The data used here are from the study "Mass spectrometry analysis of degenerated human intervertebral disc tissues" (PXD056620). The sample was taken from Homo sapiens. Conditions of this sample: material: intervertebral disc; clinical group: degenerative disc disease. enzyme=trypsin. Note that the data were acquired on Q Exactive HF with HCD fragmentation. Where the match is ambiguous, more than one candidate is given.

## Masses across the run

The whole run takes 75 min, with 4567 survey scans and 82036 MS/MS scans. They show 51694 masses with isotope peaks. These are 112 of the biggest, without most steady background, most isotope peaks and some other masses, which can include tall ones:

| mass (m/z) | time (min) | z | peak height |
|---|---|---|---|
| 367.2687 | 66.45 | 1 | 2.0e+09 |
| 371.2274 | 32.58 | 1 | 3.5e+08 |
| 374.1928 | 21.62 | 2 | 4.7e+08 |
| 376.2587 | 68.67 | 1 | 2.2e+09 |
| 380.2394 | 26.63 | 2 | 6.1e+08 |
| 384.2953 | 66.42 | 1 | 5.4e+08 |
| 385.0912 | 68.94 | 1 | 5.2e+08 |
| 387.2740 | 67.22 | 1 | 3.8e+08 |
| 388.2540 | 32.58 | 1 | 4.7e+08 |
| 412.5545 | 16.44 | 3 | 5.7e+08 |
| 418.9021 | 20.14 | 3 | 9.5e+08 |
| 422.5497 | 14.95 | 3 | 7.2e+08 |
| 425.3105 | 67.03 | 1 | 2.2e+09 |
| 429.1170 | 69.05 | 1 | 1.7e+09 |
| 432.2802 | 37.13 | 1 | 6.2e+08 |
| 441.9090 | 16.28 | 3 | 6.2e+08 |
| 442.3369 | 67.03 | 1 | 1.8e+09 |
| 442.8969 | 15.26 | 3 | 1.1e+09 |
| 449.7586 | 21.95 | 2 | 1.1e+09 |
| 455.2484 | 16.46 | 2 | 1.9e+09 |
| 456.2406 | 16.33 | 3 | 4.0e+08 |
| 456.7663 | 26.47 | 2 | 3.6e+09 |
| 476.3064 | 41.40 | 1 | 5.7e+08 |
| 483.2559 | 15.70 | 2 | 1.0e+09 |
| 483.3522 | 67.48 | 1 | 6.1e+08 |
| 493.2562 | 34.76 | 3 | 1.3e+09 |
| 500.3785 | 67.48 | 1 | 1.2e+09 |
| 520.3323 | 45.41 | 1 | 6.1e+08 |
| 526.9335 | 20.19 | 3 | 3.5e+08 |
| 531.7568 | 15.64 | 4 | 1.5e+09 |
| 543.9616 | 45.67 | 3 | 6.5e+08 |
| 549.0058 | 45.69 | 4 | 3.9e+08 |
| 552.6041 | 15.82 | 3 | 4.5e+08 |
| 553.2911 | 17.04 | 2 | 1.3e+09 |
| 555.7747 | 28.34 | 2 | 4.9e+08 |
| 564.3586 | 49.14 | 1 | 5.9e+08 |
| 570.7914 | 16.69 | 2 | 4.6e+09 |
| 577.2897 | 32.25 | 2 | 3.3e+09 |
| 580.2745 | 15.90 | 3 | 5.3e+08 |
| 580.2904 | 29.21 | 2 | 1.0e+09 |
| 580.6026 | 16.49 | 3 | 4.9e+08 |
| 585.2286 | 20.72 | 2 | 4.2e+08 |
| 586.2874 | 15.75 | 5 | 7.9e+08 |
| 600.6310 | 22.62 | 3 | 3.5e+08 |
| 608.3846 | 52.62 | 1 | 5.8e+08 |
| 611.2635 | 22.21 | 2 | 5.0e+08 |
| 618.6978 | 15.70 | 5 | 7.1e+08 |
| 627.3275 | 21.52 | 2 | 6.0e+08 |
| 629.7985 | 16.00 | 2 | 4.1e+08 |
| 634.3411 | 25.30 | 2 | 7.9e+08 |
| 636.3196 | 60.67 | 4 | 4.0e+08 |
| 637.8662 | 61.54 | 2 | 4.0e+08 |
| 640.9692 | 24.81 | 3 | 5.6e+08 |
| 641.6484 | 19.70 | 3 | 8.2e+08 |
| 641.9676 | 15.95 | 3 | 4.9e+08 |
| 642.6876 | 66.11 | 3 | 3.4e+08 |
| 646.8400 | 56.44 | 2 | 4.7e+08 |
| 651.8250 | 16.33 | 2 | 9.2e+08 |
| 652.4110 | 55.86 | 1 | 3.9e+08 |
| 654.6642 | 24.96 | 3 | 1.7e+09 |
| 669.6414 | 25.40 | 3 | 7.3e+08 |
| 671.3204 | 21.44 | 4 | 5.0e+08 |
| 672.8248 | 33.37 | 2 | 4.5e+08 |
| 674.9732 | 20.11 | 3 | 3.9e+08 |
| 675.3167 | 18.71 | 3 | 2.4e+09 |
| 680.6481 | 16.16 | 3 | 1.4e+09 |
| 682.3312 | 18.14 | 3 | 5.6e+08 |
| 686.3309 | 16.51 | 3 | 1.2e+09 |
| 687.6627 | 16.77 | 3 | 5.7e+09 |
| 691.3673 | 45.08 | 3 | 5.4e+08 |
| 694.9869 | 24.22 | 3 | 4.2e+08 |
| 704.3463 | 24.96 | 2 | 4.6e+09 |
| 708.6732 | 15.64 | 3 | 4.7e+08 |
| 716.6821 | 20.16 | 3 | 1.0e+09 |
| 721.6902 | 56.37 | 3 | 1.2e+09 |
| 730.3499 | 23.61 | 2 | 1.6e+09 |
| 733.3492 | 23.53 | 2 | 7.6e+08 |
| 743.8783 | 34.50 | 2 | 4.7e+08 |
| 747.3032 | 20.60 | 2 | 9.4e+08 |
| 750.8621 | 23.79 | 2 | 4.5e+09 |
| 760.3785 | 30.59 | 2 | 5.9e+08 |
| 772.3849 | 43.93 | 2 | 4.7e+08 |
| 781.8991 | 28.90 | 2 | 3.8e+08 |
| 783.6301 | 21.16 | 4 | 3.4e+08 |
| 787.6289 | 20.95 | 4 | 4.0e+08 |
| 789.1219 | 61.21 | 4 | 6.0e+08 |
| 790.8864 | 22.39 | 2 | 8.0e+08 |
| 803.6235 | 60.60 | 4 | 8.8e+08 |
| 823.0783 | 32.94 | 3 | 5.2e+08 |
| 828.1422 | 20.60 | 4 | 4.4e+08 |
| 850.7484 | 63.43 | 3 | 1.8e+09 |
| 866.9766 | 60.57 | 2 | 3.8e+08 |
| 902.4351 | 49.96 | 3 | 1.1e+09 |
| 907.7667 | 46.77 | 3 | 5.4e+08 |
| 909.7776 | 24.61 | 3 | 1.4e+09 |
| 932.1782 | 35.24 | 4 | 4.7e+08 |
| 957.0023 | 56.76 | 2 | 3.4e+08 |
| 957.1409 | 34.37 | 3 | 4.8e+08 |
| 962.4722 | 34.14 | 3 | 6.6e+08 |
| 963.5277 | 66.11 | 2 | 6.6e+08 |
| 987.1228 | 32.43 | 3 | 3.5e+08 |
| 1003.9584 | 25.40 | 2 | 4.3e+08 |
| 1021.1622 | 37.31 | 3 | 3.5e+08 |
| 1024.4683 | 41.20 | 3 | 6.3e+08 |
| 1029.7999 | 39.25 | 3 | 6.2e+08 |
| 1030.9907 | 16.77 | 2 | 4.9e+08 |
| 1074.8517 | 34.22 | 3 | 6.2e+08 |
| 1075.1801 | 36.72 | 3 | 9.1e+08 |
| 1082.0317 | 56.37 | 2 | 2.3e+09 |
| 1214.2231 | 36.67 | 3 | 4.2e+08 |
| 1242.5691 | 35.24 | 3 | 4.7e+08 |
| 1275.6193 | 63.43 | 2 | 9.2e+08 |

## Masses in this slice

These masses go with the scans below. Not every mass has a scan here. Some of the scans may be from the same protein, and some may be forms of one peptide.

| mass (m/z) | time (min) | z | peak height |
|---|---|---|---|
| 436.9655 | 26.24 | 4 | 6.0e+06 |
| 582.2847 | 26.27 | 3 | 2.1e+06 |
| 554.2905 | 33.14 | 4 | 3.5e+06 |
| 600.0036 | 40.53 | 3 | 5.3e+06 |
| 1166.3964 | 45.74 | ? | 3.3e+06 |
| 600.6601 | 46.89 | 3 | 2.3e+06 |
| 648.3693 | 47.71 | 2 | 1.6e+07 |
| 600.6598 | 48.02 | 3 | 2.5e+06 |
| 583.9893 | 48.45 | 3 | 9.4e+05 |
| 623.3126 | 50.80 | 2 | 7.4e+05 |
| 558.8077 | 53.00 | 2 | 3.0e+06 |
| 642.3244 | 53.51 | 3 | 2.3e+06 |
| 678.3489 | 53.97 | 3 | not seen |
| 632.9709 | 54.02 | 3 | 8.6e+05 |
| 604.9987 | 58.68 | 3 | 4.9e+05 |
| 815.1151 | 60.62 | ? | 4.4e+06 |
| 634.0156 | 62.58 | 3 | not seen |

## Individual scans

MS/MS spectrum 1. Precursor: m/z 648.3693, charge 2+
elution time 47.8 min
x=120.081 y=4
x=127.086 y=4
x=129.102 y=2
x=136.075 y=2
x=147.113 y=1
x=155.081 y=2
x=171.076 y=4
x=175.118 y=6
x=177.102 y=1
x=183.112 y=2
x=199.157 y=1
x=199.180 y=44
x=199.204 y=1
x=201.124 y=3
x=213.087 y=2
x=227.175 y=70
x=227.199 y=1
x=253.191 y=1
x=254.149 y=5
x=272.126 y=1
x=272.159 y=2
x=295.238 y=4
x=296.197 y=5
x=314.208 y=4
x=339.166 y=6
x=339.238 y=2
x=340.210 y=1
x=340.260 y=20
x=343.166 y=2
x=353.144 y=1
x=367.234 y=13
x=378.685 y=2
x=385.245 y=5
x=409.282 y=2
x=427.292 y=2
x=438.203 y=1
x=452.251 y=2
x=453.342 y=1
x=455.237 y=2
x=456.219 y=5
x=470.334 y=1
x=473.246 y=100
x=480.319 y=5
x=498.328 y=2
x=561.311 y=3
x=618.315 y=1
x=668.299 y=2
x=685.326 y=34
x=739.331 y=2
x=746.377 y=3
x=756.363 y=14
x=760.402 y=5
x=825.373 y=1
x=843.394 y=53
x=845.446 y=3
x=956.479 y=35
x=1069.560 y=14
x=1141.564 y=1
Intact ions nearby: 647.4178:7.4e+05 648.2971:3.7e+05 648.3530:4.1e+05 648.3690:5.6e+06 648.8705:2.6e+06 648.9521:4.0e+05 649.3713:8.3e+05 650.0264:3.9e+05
Peptide candidates: {"LLIISAPDPSNR": "confident, 99%"}
Source protein: Sushi repeat-containing protein SRPX2 (SRPX2, O60687)
Annotation:
y1	175.118
y4	473.246
y6	685.326
y6^2	343.166
y7	756.363
y7^2	378.685
y8	843.394
y9	956.479
y10	1069.560
b2	227.175
b3	340.260
b4	453.342
y4-18	455.237
y4-17	456.219
y6-17	668.299
y7-17	739.331
a2	199.180
int(IS-18)	183.112
int(IS)	201.124
int(PD)	213.087
int(ISA-18)	254.149
int(ISA)	272.159
int(IIS-18)	296.197
int(IIS)	314.208
int(IISA)	385.245
int(LIIS)	427.292

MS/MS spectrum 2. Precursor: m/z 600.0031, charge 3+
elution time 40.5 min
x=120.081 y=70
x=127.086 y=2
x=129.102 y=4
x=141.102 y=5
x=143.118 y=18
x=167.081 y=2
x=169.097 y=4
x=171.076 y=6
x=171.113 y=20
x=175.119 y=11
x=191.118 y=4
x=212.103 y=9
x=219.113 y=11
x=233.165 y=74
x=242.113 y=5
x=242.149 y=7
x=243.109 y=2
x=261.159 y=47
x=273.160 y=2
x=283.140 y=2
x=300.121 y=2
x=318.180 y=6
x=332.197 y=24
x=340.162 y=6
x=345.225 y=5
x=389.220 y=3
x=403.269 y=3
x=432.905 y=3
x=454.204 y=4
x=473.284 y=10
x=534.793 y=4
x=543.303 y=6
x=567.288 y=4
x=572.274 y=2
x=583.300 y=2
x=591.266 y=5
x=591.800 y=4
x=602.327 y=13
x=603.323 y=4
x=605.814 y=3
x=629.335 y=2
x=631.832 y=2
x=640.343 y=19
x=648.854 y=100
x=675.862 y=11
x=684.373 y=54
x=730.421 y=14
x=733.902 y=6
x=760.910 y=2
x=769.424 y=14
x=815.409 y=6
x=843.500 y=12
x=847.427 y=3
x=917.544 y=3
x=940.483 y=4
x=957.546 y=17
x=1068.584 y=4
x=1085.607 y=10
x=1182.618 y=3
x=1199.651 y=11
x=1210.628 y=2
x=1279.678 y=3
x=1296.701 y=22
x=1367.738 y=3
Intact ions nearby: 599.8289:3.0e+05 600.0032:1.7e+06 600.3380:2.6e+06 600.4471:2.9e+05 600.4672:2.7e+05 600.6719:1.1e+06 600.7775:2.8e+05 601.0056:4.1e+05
Peptide candidates: {"LFAVAPNQNLKEQGLR": "confident, 99%"}
Source protein: Collagen alpha-2(VI) chain (COL6A2, P12110)
Annotation:
y1	175.119
y3	345.225
y4	473.284
y5	602.327
y6	730.421
y7	843.500
y8	957.546
y9	1085.607
y9^2	543.303
y10	1199.651
y11	1296.701
y11^2	648.854
y12	1367.738
y12^2	684.373
y13^2	733.902
y14^2	769.424
b2	261.159
b3	332.197
b10	1068.584
y9-17^2	534.793
y10-17	1182.618
y11-17	1279.678
y11-17^2	640.343
y12-17^2	675.862
y14-17^2	760.910
a2	233.165
int(AP-28)	141.102
int(AV-28)	143.118
int(AP)	169.097
int(AV)	171.113
int(FA-28)	191.118
int(PN)	212.103
int(FA)	219.113
int(AVA)	242.149
int(NQ)	243.109
int(APN)	283.140
int(FAV)	318.180
int(PNQ)	340.162
int(FAVA)	389.220
int(PNQN)	454.204
int(PNQNL)	567.288
imm. F	120.081

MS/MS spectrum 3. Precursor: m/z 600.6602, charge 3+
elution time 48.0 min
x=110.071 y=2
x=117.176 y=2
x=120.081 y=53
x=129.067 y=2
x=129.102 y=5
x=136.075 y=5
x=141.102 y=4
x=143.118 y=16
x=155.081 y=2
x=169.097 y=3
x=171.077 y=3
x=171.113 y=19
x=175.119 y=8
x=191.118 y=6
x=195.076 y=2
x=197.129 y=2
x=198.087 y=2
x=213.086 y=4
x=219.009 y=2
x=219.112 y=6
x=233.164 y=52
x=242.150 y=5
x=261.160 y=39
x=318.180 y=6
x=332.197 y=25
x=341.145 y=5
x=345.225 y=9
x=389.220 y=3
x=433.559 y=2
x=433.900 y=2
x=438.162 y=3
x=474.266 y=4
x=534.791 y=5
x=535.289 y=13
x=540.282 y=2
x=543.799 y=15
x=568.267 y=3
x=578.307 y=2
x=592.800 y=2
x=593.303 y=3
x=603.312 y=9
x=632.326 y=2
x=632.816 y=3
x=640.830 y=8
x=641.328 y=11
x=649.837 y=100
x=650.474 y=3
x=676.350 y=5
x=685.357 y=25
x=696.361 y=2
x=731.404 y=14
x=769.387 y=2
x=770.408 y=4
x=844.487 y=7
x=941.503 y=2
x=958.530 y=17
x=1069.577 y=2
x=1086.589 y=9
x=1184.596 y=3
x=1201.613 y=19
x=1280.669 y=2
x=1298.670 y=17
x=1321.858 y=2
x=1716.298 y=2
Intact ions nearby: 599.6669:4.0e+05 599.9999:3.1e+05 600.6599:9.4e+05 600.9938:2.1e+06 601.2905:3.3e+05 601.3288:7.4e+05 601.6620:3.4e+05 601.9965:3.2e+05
Against scan 2, this peptide measures about 1.97 Da heavier. Recurring here: scan 2's b2, b3, y1 and y3. Shifted by that mass, divided by the ion's charge: that scan's y10 to 1201.613, y11 to 1298.670, y11^2 to 649.837, y12^2 to 685.357, y14^2 to 770.408.
Peptide candidates: {"LFAVAPN(+0.98)QNLKEQ(+0.98)GLR": "confident, 99%"}
Source protein: Collagen alpha-2(VI) chain (COL6A2, P12110)
Annotation:
y1	175.119
y3	345.225
y4	474.266
y5	603.312
y6	731.404
y7	844.487
y8	958.530
y9	1086.589
y9^2	543.799
y10	1201.613
y11	1298.670
y11^2	649.837
y12^2	685.357
y14^2	770.408
b2	261.160
b3	332.197
b10	1069.577
y8-17	941.503
y9-18^2	534.791
y9-17^2	535.289
y10-17	1184.596
y10-17^2	592.800
y11-18	1280.669
y11-18^2	640.830
y11-17^2	641.328
y12-18^2	676.350
a2	233.164
int(AP-28)	141.102
int(AV-28)	143.118
int(AP)	169.097
int(AV)	171.113
int(FA-28)	191.118
int(PN(+0.98))	213.086
int(FA)	219.112
int(AVA)	242.150
int(FAV)	318.180
int(PN(+0.98)Q)	341.145
int(FAVA)	389.220
imm. F	120.081

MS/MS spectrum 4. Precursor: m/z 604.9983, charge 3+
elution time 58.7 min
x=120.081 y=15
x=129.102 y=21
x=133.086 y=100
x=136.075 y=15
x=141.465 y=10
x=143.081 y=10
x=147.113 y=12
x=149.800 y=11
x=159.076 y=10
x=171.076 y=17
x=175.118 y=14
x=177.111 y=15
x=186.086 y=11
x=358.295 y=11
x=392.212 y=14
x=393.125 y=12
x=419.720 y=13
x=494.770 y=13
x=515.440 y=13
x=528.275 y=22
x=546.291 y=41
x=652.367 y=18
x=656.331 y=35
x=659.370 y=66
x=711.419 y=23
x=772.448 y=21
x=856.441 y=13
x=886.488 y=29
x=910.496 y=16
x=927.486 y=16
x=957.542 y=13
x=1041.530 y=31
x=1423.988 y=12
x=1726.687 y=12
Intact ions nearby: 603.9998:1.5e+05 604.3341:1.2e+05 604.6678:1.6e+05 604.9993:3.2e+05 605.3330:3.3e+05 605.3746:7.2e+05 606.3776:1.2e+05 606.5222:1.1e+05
Peptide candidates: {"IREQ(+0.98)QLSANIIEELR": "leaning, 70%", "IREQQ(+0.98)LSANIIEELR": "doubtful, 25%"}
The fragments leave the site open.
Source protein: Sushi repeat-containing protein SRPX2 (SRPX2, O60687)
Annotation, taking the likeliest candidate:
y1	175.118
y4	546.291
y5	659.370
y6	772.448
y7	886.488
y8	957.542
b4	528.275
b5	656.331
b7	856.441
b8	927.486
b9	1041.530
b7-18^2	419.720
int(SA)	159.076
int(AN)	186.086

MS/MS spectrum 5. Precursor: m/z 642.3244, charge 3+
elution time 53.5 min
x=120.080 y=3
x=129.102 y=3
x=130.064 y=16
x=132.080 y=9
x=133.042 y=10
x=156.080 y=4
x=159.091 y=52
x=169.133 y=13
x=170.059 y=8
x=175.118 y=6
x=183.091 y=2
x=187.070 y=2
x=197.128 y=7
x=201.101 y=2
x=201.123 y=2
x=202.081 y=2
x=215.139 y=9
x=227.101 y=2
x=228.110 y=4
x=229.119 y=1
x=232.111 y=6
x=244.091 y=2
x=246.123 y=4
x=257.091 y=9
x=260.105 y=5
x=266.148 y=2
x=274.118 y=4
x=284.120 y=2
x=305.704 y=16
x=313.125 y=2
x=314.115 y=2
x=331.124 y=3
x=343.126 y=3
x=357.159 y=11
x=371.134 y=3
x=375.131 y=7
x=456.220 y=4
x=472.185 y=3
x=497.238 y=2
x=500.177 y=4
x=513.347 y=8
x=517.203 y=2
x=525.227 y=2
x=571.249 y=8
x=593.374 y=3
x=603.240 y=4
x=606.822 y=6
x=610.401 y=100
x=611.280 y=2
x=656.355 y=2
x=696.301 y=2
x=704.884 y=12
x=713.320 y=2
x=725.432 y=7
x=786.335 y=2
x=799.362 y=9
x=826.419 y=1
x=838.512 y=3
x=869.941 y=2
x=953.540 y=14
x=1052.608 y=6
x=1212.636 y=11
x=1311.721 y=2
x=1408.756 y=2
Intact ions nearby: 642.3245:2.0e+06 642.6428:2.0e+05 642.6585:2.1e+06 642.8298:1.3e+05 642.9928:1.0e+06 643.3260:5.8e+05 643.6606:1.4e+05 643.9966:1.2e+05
Peptide candidates: {"WSGGEPVC(+57.02)VDIDPPKIR": "confident, 99%"}
Source protein: Sushi repeat-containing protein SRPX2 (SRPX2, O60687)
Annotation:
y1	175.118
y4	513.347
y5	610.401
y5^2	305.704
y6	725.432
y7	838.512
y8	953.540
y9	1052.608
y10	1212.636
y10^2	606.822
y11^2	656.355
y12	1408.756
y12^2	704.884
y15^2	826.419
y16^2	869.941
b2	274.118
b5	517.203
b7	713.320
y5-17	593.374
b3-18	313.125
a2	246.123
int(PV-28)	169.133
int(GE)	187.070
int(PV)	197.128
int(DI-28)	201.123
int(SGG)	202.081
int(EP)	227.101
int(DI)	229.119
int(VC(+57.02)-28)	232.111
int(GGE)	244.091
int(VC(+57.02))	260.105
int(SGGE)	331.124
int(PVC(+57.02))	357.159
int(C(+57.02)VD)	375.131
int(PVC(+57.02)VD)	571.249
imm. C(cam)	133.042
imm. W	159.091

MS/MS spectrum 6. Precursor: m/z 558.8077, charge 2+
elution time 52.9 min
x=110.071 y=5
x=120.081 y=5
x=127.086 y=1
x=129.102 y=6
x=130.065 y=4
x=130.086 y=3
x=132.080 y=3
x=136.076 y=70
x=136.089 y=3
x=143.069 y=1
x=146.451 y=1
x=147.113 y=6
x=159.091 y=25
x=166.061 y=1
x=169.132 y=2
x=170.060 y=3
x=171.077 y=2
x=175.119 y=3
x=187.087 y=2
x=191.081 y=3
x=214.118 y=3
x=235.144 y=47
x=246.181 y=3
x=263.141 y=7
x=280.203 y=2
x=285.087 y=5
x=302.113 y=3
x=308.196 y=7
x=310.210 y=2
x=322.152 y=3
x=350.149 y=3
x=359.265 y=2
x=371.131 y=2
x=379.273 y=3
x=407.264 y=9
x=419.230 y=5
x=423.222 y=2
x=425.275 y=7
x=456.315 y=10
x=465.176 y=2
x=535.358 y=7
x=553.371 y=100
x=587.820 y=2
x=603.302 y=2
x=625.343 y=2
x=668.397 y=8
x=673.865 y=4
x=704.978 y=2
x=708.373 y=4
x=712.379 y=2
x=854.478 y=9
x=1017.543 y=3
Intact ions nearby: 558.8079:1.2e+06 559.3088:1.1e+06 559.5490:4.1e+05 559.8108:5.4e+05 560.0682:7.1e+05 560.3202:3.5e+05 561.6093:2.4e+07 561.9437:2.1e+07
Peptide candidates: {"VYWDPPLVK": "confident, 99%"}
Source protein: Sushi repeat-containing protein SRPX2 (SRPX2, O60687)
Annotation:
y1	147.113
y2	246.181
y3	359.265
y4	456.315
y5	553.371
y6	668.397
y7	854.478
y8	1017.543
b2	263.141
y1-18	129.102
y1-17	130.086
y7-17^2	419.230
a2	235.144
int(WD)	302.113
int(PPL)	308.196
int(PLV)	310.210
int(YW)	350.149
int(PPLV)	407.264
int(DPPL)	423.222
int(YWD)	465.176
imm. Y	136.076
imm. W	159.091

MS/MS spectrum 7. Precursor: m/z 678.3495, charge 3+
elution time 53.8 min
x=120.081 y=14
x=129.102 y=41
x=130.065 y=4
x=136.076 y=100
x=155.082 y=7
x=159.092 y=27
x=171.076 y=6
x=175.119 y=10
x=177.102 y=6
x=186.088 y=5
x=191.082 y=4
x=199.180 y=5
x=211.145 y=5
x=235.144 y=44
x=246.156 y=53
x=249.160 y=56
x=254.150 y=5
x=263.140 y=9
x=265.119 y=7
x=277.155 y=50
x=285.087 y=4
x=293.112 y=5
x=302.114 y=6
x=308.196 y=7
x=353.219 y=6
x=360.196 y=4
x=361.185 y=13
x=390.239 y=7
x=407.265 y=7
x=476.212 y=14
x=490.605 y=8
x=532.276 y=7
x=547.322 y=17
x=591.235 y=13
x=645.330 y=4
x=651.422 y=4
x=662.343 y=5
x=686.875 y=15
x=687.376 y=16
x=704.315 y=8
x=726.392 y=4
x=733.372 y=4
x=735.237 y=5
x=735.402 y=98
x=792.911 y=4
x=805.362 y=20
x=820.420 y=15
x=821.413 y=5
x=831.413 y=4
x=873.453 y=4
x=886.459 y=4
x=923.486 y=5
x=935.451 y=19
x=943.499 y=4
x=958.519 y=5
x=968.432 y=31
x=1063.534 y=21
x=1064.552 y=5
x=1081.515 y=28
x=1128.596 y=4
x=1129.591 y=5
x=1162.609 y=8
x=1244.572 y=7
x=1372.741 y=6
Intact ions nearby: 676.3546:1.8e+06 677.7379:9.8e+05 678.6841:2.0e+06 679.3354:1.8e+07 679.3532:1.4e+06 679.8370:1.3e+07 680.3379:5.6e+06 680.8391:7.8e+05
Relative to scan 6, the neutral mass is about 916.43 Da heavier. Recurring here: that scan's b2. Moved by the same mass: that scan's y1 to 1063.534 (y10 here), y2 to 1162.609 (y11 here), y4 to 1372.741 (y13 here).
Peptide candidates: {"VYWDPPLVKDSADGTITR": "confident, 99%"}
Source protein: Sushi repeat-containing protein SRPX2 (SRPX2, O60687)
Annotation:
y1	175.119
y5	547.322
y6	662.343
y7	733.372
y8	820.420
y9	935.451
y10	1063.534
y10^2	532.276
y11	1162.609
y13	1372.741
y13^2	686.875
y14^2	735.402
y15^2	792.911
b2	263.140
y6-17	645.330
y14-18^2	726.392
a2	235.144
int(PL)	211.145
int(WD)	302.114
int(PPL)	308.196
int(PPLV)	407.265
imm. Y	136.076
imm. W	159.092
y13^2 iso1	687.376

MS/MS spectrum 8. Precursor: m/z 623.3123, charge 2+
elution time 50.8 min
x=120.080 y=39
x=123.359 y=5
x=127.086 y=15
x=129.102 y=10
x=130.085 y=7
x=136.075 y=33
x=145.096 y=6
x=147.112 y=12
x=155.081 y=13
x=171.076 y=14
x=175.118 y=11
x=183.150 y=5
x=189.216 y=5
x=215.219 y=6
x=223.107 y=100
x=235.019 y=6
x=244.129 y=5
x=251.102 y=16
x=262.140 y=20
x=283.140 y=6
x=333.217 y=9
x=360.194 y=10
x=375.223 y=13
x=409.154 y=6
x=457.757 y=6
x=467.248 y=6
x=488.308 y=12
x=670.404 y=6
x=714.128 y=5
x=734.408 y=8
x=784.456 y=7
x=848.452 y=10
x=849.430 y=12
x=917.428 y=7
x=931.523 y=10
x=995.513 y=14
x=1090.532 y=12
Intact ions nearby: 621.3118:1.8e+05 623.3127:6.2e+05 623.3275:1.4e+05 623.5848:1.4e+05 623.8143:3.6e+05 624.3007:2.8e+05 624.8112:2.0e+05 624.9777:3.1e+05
Peptide candidates: {"SYFNM(+15.99)VLIDK": "confident, 99%"}
Source protein: Sushi repeat-containing protein SRPX2 (SRPX2, O60687)
Annotation:
y1	147.112
y2	262.140
y3	375.223
y4	488.308
y6	734.408
y7	848.452
y8	995.513
b2	251.102
y1-18	129.102
y1-17	130.085
y2-18	244.129
y7-64	784.456
y8-64	931.523
a2	223.107
int(M(+15.99)VL)	360.194
int(FNM(+15.99))	409.154
imm. F	120.080
imm. Y	136.075

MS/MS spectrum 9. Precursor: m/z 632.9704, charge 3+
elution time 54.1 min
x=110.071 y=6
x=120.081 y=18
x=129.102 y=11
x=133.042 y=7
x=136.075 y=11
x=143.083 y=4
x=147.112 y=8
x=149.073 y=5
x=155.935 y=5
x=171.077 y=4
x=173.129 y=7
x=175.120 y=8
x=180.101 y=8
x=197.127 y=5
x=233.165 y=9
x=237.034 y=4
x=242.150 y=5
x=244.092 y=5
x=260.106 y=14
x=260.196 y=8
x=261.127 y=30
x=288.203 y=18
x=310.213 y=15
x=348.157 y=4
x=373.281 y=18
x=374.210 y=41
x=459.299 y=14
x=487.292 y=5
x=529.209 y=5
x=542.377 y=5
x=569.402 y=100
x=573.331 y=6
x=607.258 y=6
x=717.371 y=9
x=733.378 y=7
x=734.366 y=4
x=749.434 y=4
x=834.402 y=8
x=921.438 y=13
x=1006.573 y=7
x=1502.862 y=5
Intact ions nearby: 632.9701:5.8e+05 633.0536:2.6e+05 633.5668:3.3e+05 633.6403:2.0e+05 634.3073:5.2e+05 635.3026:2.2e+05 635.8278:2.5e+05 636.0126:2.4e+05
Peptide candidates: {"MQISM(+15.99)LQQSTC(+57.02)GLDLR": "confident, 98%"}
Source protein: Sushi repeat-containing protein SRPX2 (SRPX2, O60687)
Annotation:
y1	175.120
y2	288.203
y5	573.331
y6	733.378
y7	834.402
y8	921.438
b2	260.106
b5	607.258
imm. C(cam)	133.042

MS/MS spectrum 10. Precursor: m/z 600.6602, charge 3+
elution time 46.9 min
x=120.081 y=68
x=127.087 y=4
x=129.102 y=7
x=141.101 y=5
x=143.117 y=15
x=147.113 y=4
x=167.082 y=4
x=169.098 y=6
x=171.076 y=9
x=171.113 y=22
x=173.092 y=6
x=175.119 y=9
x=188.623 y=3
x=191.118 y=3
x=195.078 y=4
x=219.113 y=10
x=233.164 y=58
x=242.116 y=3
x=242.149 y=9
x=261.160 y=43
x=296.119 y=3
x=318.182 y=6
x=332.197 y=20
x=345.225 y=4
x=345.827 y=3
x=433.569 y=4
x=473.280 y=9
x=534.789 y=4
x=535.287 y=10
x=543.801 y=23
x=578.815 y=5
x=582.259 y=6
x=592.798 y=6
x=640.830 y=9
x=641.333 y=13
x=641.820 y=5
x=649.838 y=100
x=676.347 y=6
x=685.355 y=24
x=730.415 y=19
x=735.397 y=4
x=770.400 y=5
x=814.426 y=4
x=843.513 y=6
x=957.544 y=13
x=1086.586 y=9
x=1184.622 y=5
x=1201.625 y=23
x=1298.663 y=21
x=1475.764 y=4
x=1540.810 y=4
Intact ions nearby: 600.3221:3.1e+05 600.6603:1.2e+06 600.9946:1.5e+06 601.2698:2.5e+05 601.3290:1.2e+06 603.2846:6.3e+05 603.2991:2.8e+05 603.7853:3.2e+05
Same precursor as scan 3. A modification may sit on another residue here, which would move the fragments between the two sites. Shared peaks include that scan's y3, y9, y9^2, y10, y11, y11^2, y12^2 and y14^2.
Peptide candidates: {"LFAVAPN(+0.98)Q(+0.98)NLKEQGLR": "fairly confident, 90%", "LFAVAPN(+0.98)QN(+0.98)LKEQGLR": "doubtful, 10%"}
The fragments leave the site open.
Source protein: Collagen alpha-2(VI) chain (COL6A2, P12110)
Annotation, taking the likeliest candidate:
y1	175.119
y3	345.225
y4	473.280
y6	730.415
y7	843.513
y8	957.544
y9	1086.586
y9^2	543.801
y10	1201.625
y11	1298.663
y11^2	649.838
y12^2	685.355
y14^2	770.400
b2	261.160
b3	332.197
y9-18^2	534.789
y9-17^2	535.287
y10-17^2	592.798
y11-18^2	640.830
y11-17^2	641.333
y12-18^2	676.347
a2	233.164
int(AP-28)	141.101
int(AV-28)	143.117
int(AP)	169.098
int(AV)	171.113
int(FA-28)	191.118
int(FA)	219.113
int(AVA)	242.149
int(FAV)	318.182
imm. F	120.081

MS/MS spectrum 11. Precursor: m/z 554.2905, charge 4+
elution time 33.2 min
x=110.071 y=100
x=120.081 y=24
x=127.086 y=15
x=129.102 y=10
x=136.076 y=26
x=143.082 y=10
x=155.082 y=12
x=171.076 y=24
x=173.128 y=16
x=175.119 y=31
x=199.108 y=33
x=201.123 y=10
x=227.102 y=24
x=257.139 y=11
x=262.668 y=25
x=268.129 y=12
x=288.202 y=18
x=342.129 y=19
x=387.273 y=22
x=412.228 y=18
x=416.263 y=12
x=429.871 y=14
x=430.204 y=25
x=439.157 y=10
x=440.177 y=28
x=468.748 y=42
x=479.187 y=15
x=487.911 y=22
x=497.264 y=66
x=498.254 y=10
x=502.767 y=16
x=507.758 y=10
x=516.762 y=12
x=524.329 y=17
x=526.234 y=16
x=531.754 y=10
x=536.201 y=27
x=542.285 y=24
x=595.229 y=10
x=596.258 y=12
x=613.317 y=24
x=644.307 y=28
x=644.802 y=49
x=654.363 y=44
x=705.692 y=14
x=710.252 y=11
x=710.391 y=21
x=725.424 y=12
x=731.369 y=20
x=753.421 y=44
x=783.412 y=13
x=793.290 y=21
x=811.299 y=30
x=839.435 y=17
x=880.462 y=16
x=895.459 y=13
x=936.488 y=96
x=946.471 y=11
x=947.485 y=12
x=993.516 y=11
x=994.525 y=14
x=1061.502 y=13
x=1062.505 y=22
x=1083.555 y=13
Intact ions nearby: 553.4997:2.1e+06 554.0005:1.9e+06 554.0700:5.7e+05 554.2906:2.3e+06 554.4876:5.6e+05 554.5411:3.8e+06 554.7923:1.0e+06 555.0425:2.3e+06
Peptide candidates: {"VTLRGPEPGSHFPEGEHVIR": "confident, 99%"}
Source protein: Sushi repeat-containing protein SRPX2 (SRPX2, O60687)
Annotation:
y1	175.119
y2	288.202
y3	387.273
y4	524.329
y4^2	262.668
y6	710.391
y7	839.435
y8	936.488
y8^2	468.748
y9	1083.555
y9^2	542.285
y13^2	731.369
y13^3	487.911
y19^3	705.692
b2	201.123
b7	753.421
b10	994.525
a2	173.128
a7	725.424
int(GP-28)	127.086
int(GP)	155.082
int(PE-28)	199.108
int(PE)	227.102
imm. H	110.071
imm. F	120.081

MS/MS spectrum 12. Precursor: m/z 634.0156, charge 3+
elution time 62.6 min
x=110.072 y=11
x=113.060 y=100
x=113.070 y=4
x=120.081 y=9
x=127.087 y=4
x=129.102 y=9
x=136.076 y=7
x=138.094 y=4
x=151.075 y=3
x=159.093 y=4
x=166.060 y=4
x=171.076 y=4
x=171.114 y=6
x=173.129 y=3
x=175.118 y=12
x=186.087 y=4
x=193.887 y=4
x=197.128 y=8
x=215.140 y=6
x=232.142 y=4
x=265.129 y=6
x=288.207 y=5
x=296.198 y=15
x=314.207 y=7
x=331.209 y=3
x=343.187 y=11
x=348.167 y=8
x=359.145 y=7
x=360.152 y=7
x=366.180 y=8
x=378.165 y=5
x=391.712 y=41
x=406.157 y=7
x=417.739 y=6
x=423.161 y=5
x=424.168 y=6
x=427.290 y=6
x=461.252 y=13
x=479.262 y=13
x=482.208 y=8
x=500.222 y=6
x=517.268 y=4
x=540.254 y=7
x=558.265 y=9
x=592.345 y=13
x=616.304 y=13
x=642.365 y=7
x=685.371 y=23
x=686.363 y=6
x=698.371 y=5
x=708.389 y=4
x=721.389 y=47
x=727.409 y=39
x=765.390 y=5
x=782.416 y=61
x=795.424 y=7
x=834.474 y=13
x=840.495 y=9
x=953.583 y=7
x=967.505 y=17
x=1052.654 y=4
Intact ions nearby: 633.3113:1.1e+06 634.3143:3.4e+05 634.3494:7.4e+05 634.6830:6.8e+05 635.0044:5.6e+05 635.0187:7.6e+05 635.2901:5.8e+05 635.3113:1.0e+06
Peptide candidates: {"(+27.99)-HVTIIELVGQPPQEVGR": "fairly confident, 90%"}
Source protein: Sushi repeat-containing protein SRPX2 (SRPX2, O60687)
Annotation:
y1	175.118
y2	232.142
y3	331.209
y6	685.371
y6^2	343.187
y7	782.416
y7^2	391.712
y9	967.505
b1	166.060
b2	265.129
b3	366.180
b4	479.262
b5	592.345
b6	721.389
b7	834.474
b7^2	417.739
y7-17	765.390
b3-18	348.167
b4-18	461.252
int(GQ)	186.087
int(TI-18)	197.128
int(TI)	215.140
int(VTI-18)	296.198
int(VTI)	314.207
int(VTII)	427.290
imm. H	110.072

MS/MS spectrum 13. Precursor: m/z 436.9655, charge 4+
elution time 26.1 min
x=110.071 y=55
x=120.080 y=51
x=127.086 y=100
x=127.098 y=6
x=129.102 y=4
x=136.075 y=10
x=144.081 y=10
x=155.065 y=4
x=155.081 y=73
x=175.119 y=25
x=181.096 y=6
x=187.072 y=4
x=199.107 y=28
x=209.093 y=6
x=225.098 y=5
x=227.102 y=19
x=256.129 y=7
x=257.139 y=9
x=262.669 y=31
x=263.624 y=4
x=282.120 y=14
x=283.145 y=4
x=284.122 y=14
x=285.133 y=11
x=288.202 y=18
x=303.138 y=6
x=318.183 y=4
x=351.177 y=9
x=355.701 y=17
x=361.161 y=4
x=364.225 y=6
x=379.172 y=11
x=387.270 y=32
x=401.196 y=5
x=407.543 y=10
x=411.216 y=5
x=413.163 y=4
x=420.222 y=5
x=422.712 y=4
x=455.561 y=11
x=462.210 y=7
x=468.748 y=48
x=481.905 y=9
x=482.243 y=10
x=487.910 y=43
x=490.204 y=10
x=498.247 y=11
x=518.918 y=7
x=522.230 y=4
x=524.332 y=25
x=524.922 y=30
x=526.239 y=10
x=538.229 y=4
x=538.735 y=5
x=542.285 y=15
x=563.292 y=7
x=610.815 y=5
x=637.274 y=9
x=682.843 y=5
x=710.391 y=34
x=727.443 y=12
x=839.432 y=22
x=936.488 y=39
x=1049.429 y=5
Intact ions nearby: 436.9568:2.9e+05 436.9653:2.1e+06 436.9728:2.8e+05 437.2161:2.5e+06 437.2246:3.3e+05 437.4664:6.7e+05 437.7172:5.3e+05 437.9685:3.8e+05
Compared with scan 11, the neutral mass is about 469.30 Da lighter. Shared peaks include that scan's y4, y4^2, y6, y7, y8, y8^2, y9^2 and y13^3. Moved by the same mass: scan 11's b7 to 284.122 (b3 here).
Peptide candidates: {"GPEPGSHFPEGEHVIR": "confident, 99%"}
Source protein: Sushi repeat-containing protein SRPX2 (SRPX2, O60687)
Annotation:
y1	175.119
y2	288.202
y3	387.270
y4	524.332
y4^2	262.669
y6	710.391
y6^2	355.701
y7	839.432
y7^2	420.222
y8	936.488
y8^2	468.748
y9^2	542.285
y10^2	610.815
y10^3	407.543
y12^2	682.843
y12^3	455.561
y13^3	487.910
y15^4	422.712
b2	155.081
b3	284.122
y5-18^2	318.183
y7-18^2	411.216
a2	127.086
a3	256.129
int(EG)	187.072
int(PE-28)	199.107
int(PE-18)	209.093
int(SH)	225.098
int(PE)	227.102
int(HF-28)	257.139
int(GSH)	282.120
int(HF)	285.133
int(PGSH)	379.172
int(PEGE)	413.163
int(PGSHF)	526.239
imm. H	110.071
imm. F	120.080

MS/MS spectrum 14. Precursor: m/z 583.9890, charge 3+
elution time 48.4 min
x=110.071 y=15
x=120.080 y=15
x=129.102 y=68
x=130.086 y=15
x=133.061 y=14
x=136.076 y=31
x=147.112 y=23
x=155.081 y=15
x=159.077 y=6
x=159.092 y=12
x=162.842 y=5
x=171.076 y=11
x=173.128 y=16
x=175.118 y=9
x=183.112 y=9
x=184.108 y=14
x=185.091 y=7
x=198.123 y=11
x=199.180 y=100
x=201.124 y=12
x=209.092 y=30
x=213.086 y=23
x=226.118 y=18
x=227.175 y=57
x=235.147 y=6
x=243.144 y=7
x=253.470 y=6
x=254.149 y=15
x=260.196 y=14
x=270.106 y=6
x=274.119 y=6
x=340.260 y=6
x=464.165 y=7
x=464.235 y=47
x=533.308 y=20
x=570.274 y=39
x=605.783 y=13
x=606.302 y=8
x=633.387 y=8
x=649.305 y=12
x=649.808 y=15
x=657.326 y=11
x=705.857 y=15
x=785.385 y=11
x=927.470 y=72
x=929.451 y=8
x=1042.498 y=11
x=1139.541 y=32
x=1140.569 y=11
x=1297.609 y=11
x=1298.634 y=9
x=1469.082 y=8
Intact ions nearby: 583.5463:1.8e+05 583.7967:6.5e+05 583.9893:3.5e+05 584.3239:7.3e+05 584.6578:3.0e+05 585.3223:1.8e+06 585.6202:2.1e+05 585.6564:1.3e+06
Relative to scan 1, this peptide measures about 454.22 Da heavier. Shared peaks include scan 1's b2 and b3. Moved by the same mass, divided by the ion's charge: that scan's y4 to 927.470 (y7 here), y6 to 1139.541 (y9 here), y6^2 to 570.274 (y9^2 here), y8 to 1297.609 (y11 here).
Peptide candidates: {"LLIISAPDPSNRYYK": "confident, 99%"}
Source protein: Sushi repeat-containing protein SRPX2 (SRPX2, O60687)
Annotation:
y1	147.112
y7	927.470
y7^2	464.235
y8	1042.498
y9	1139.541
y9^2	570.274
y11	1297.609
y11^2	649.305
y12^2	705.857
b2	227.175
b3	340.260
y1-18	129.102
y1-17	130.086
a2	199.180
int(SA)	159.077
int(IS-28)	173.128
int(IS-18)	183.112
int(PS)	185.091
int(IS)	201.124
int(PD)	213.086
imm. Y	136.076
y11^2 iso1	649.808

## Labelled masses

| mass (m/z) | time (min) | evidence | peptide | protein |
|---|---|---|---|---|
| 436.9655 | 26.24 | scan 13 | GPEPGSHFPEGEHVIR | SRPX2 |
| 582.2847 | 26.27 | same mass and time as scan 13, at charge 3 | GPEPGSHFPEGEHVIR | SRPX2 |
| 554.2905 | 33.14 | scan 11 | VTLRGPEPGSHFPEGEHVIR | SRPX2 |
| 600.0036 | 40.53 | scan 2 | LFAVAPNQNLKEQGLR | COL6A2 |
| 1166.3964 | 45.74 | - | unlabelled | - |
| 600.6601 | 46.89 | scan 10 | LFAVAPN(+0.98)Q(+0.98)NLKEQGLR (site uncertain) | COL6A2 |
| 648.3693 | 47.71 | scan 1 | LLIISAPDPSNR | SRPX2 |
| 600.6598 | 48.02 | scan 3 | LFAVAPN(+0.98)QNLKEQ(+0.98)GLR | COL6A2 |
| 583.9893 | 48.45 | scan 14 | LLIISAPDPSNRYYK | SRPX2 |
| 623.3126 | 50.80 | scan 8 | SYFNM(+15.99)VLIDK | SRPX2 |
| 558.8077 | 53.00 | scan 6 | VYWDPPLVK | SRPX2 |
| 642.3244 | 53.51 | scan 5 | WSGGEPVC(+57.02)VDIDPPKIR | SRPX2 |
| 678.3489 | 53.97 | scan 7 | VYWDPPLVKDSADGTITR | SRPX2 |
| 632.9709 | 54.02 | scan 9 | MQISM(+15.99)LQQSTC(+57.02)GLDLR | SRPX2 |
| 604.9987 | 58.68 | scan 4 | IREQ(+0.98)QLSANIIEELR (site uncertain) | SRPX2 |
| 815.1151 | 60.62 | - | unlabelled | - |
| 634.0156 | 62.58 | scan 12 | (+27.99)-HVTIIELVGQPPQEVGR | SRPX2 |

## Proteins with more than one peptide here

- Scans 1, 4, 5, 6, 7, 8, 9, 11, 12, 13 and 14: 11 peptides of Sushi repeat-containing protein SRPX2 (SRPX2, O60687). These scans cover residues 169-185, 203-240, 344-406 and 414-423 of its 465 residues.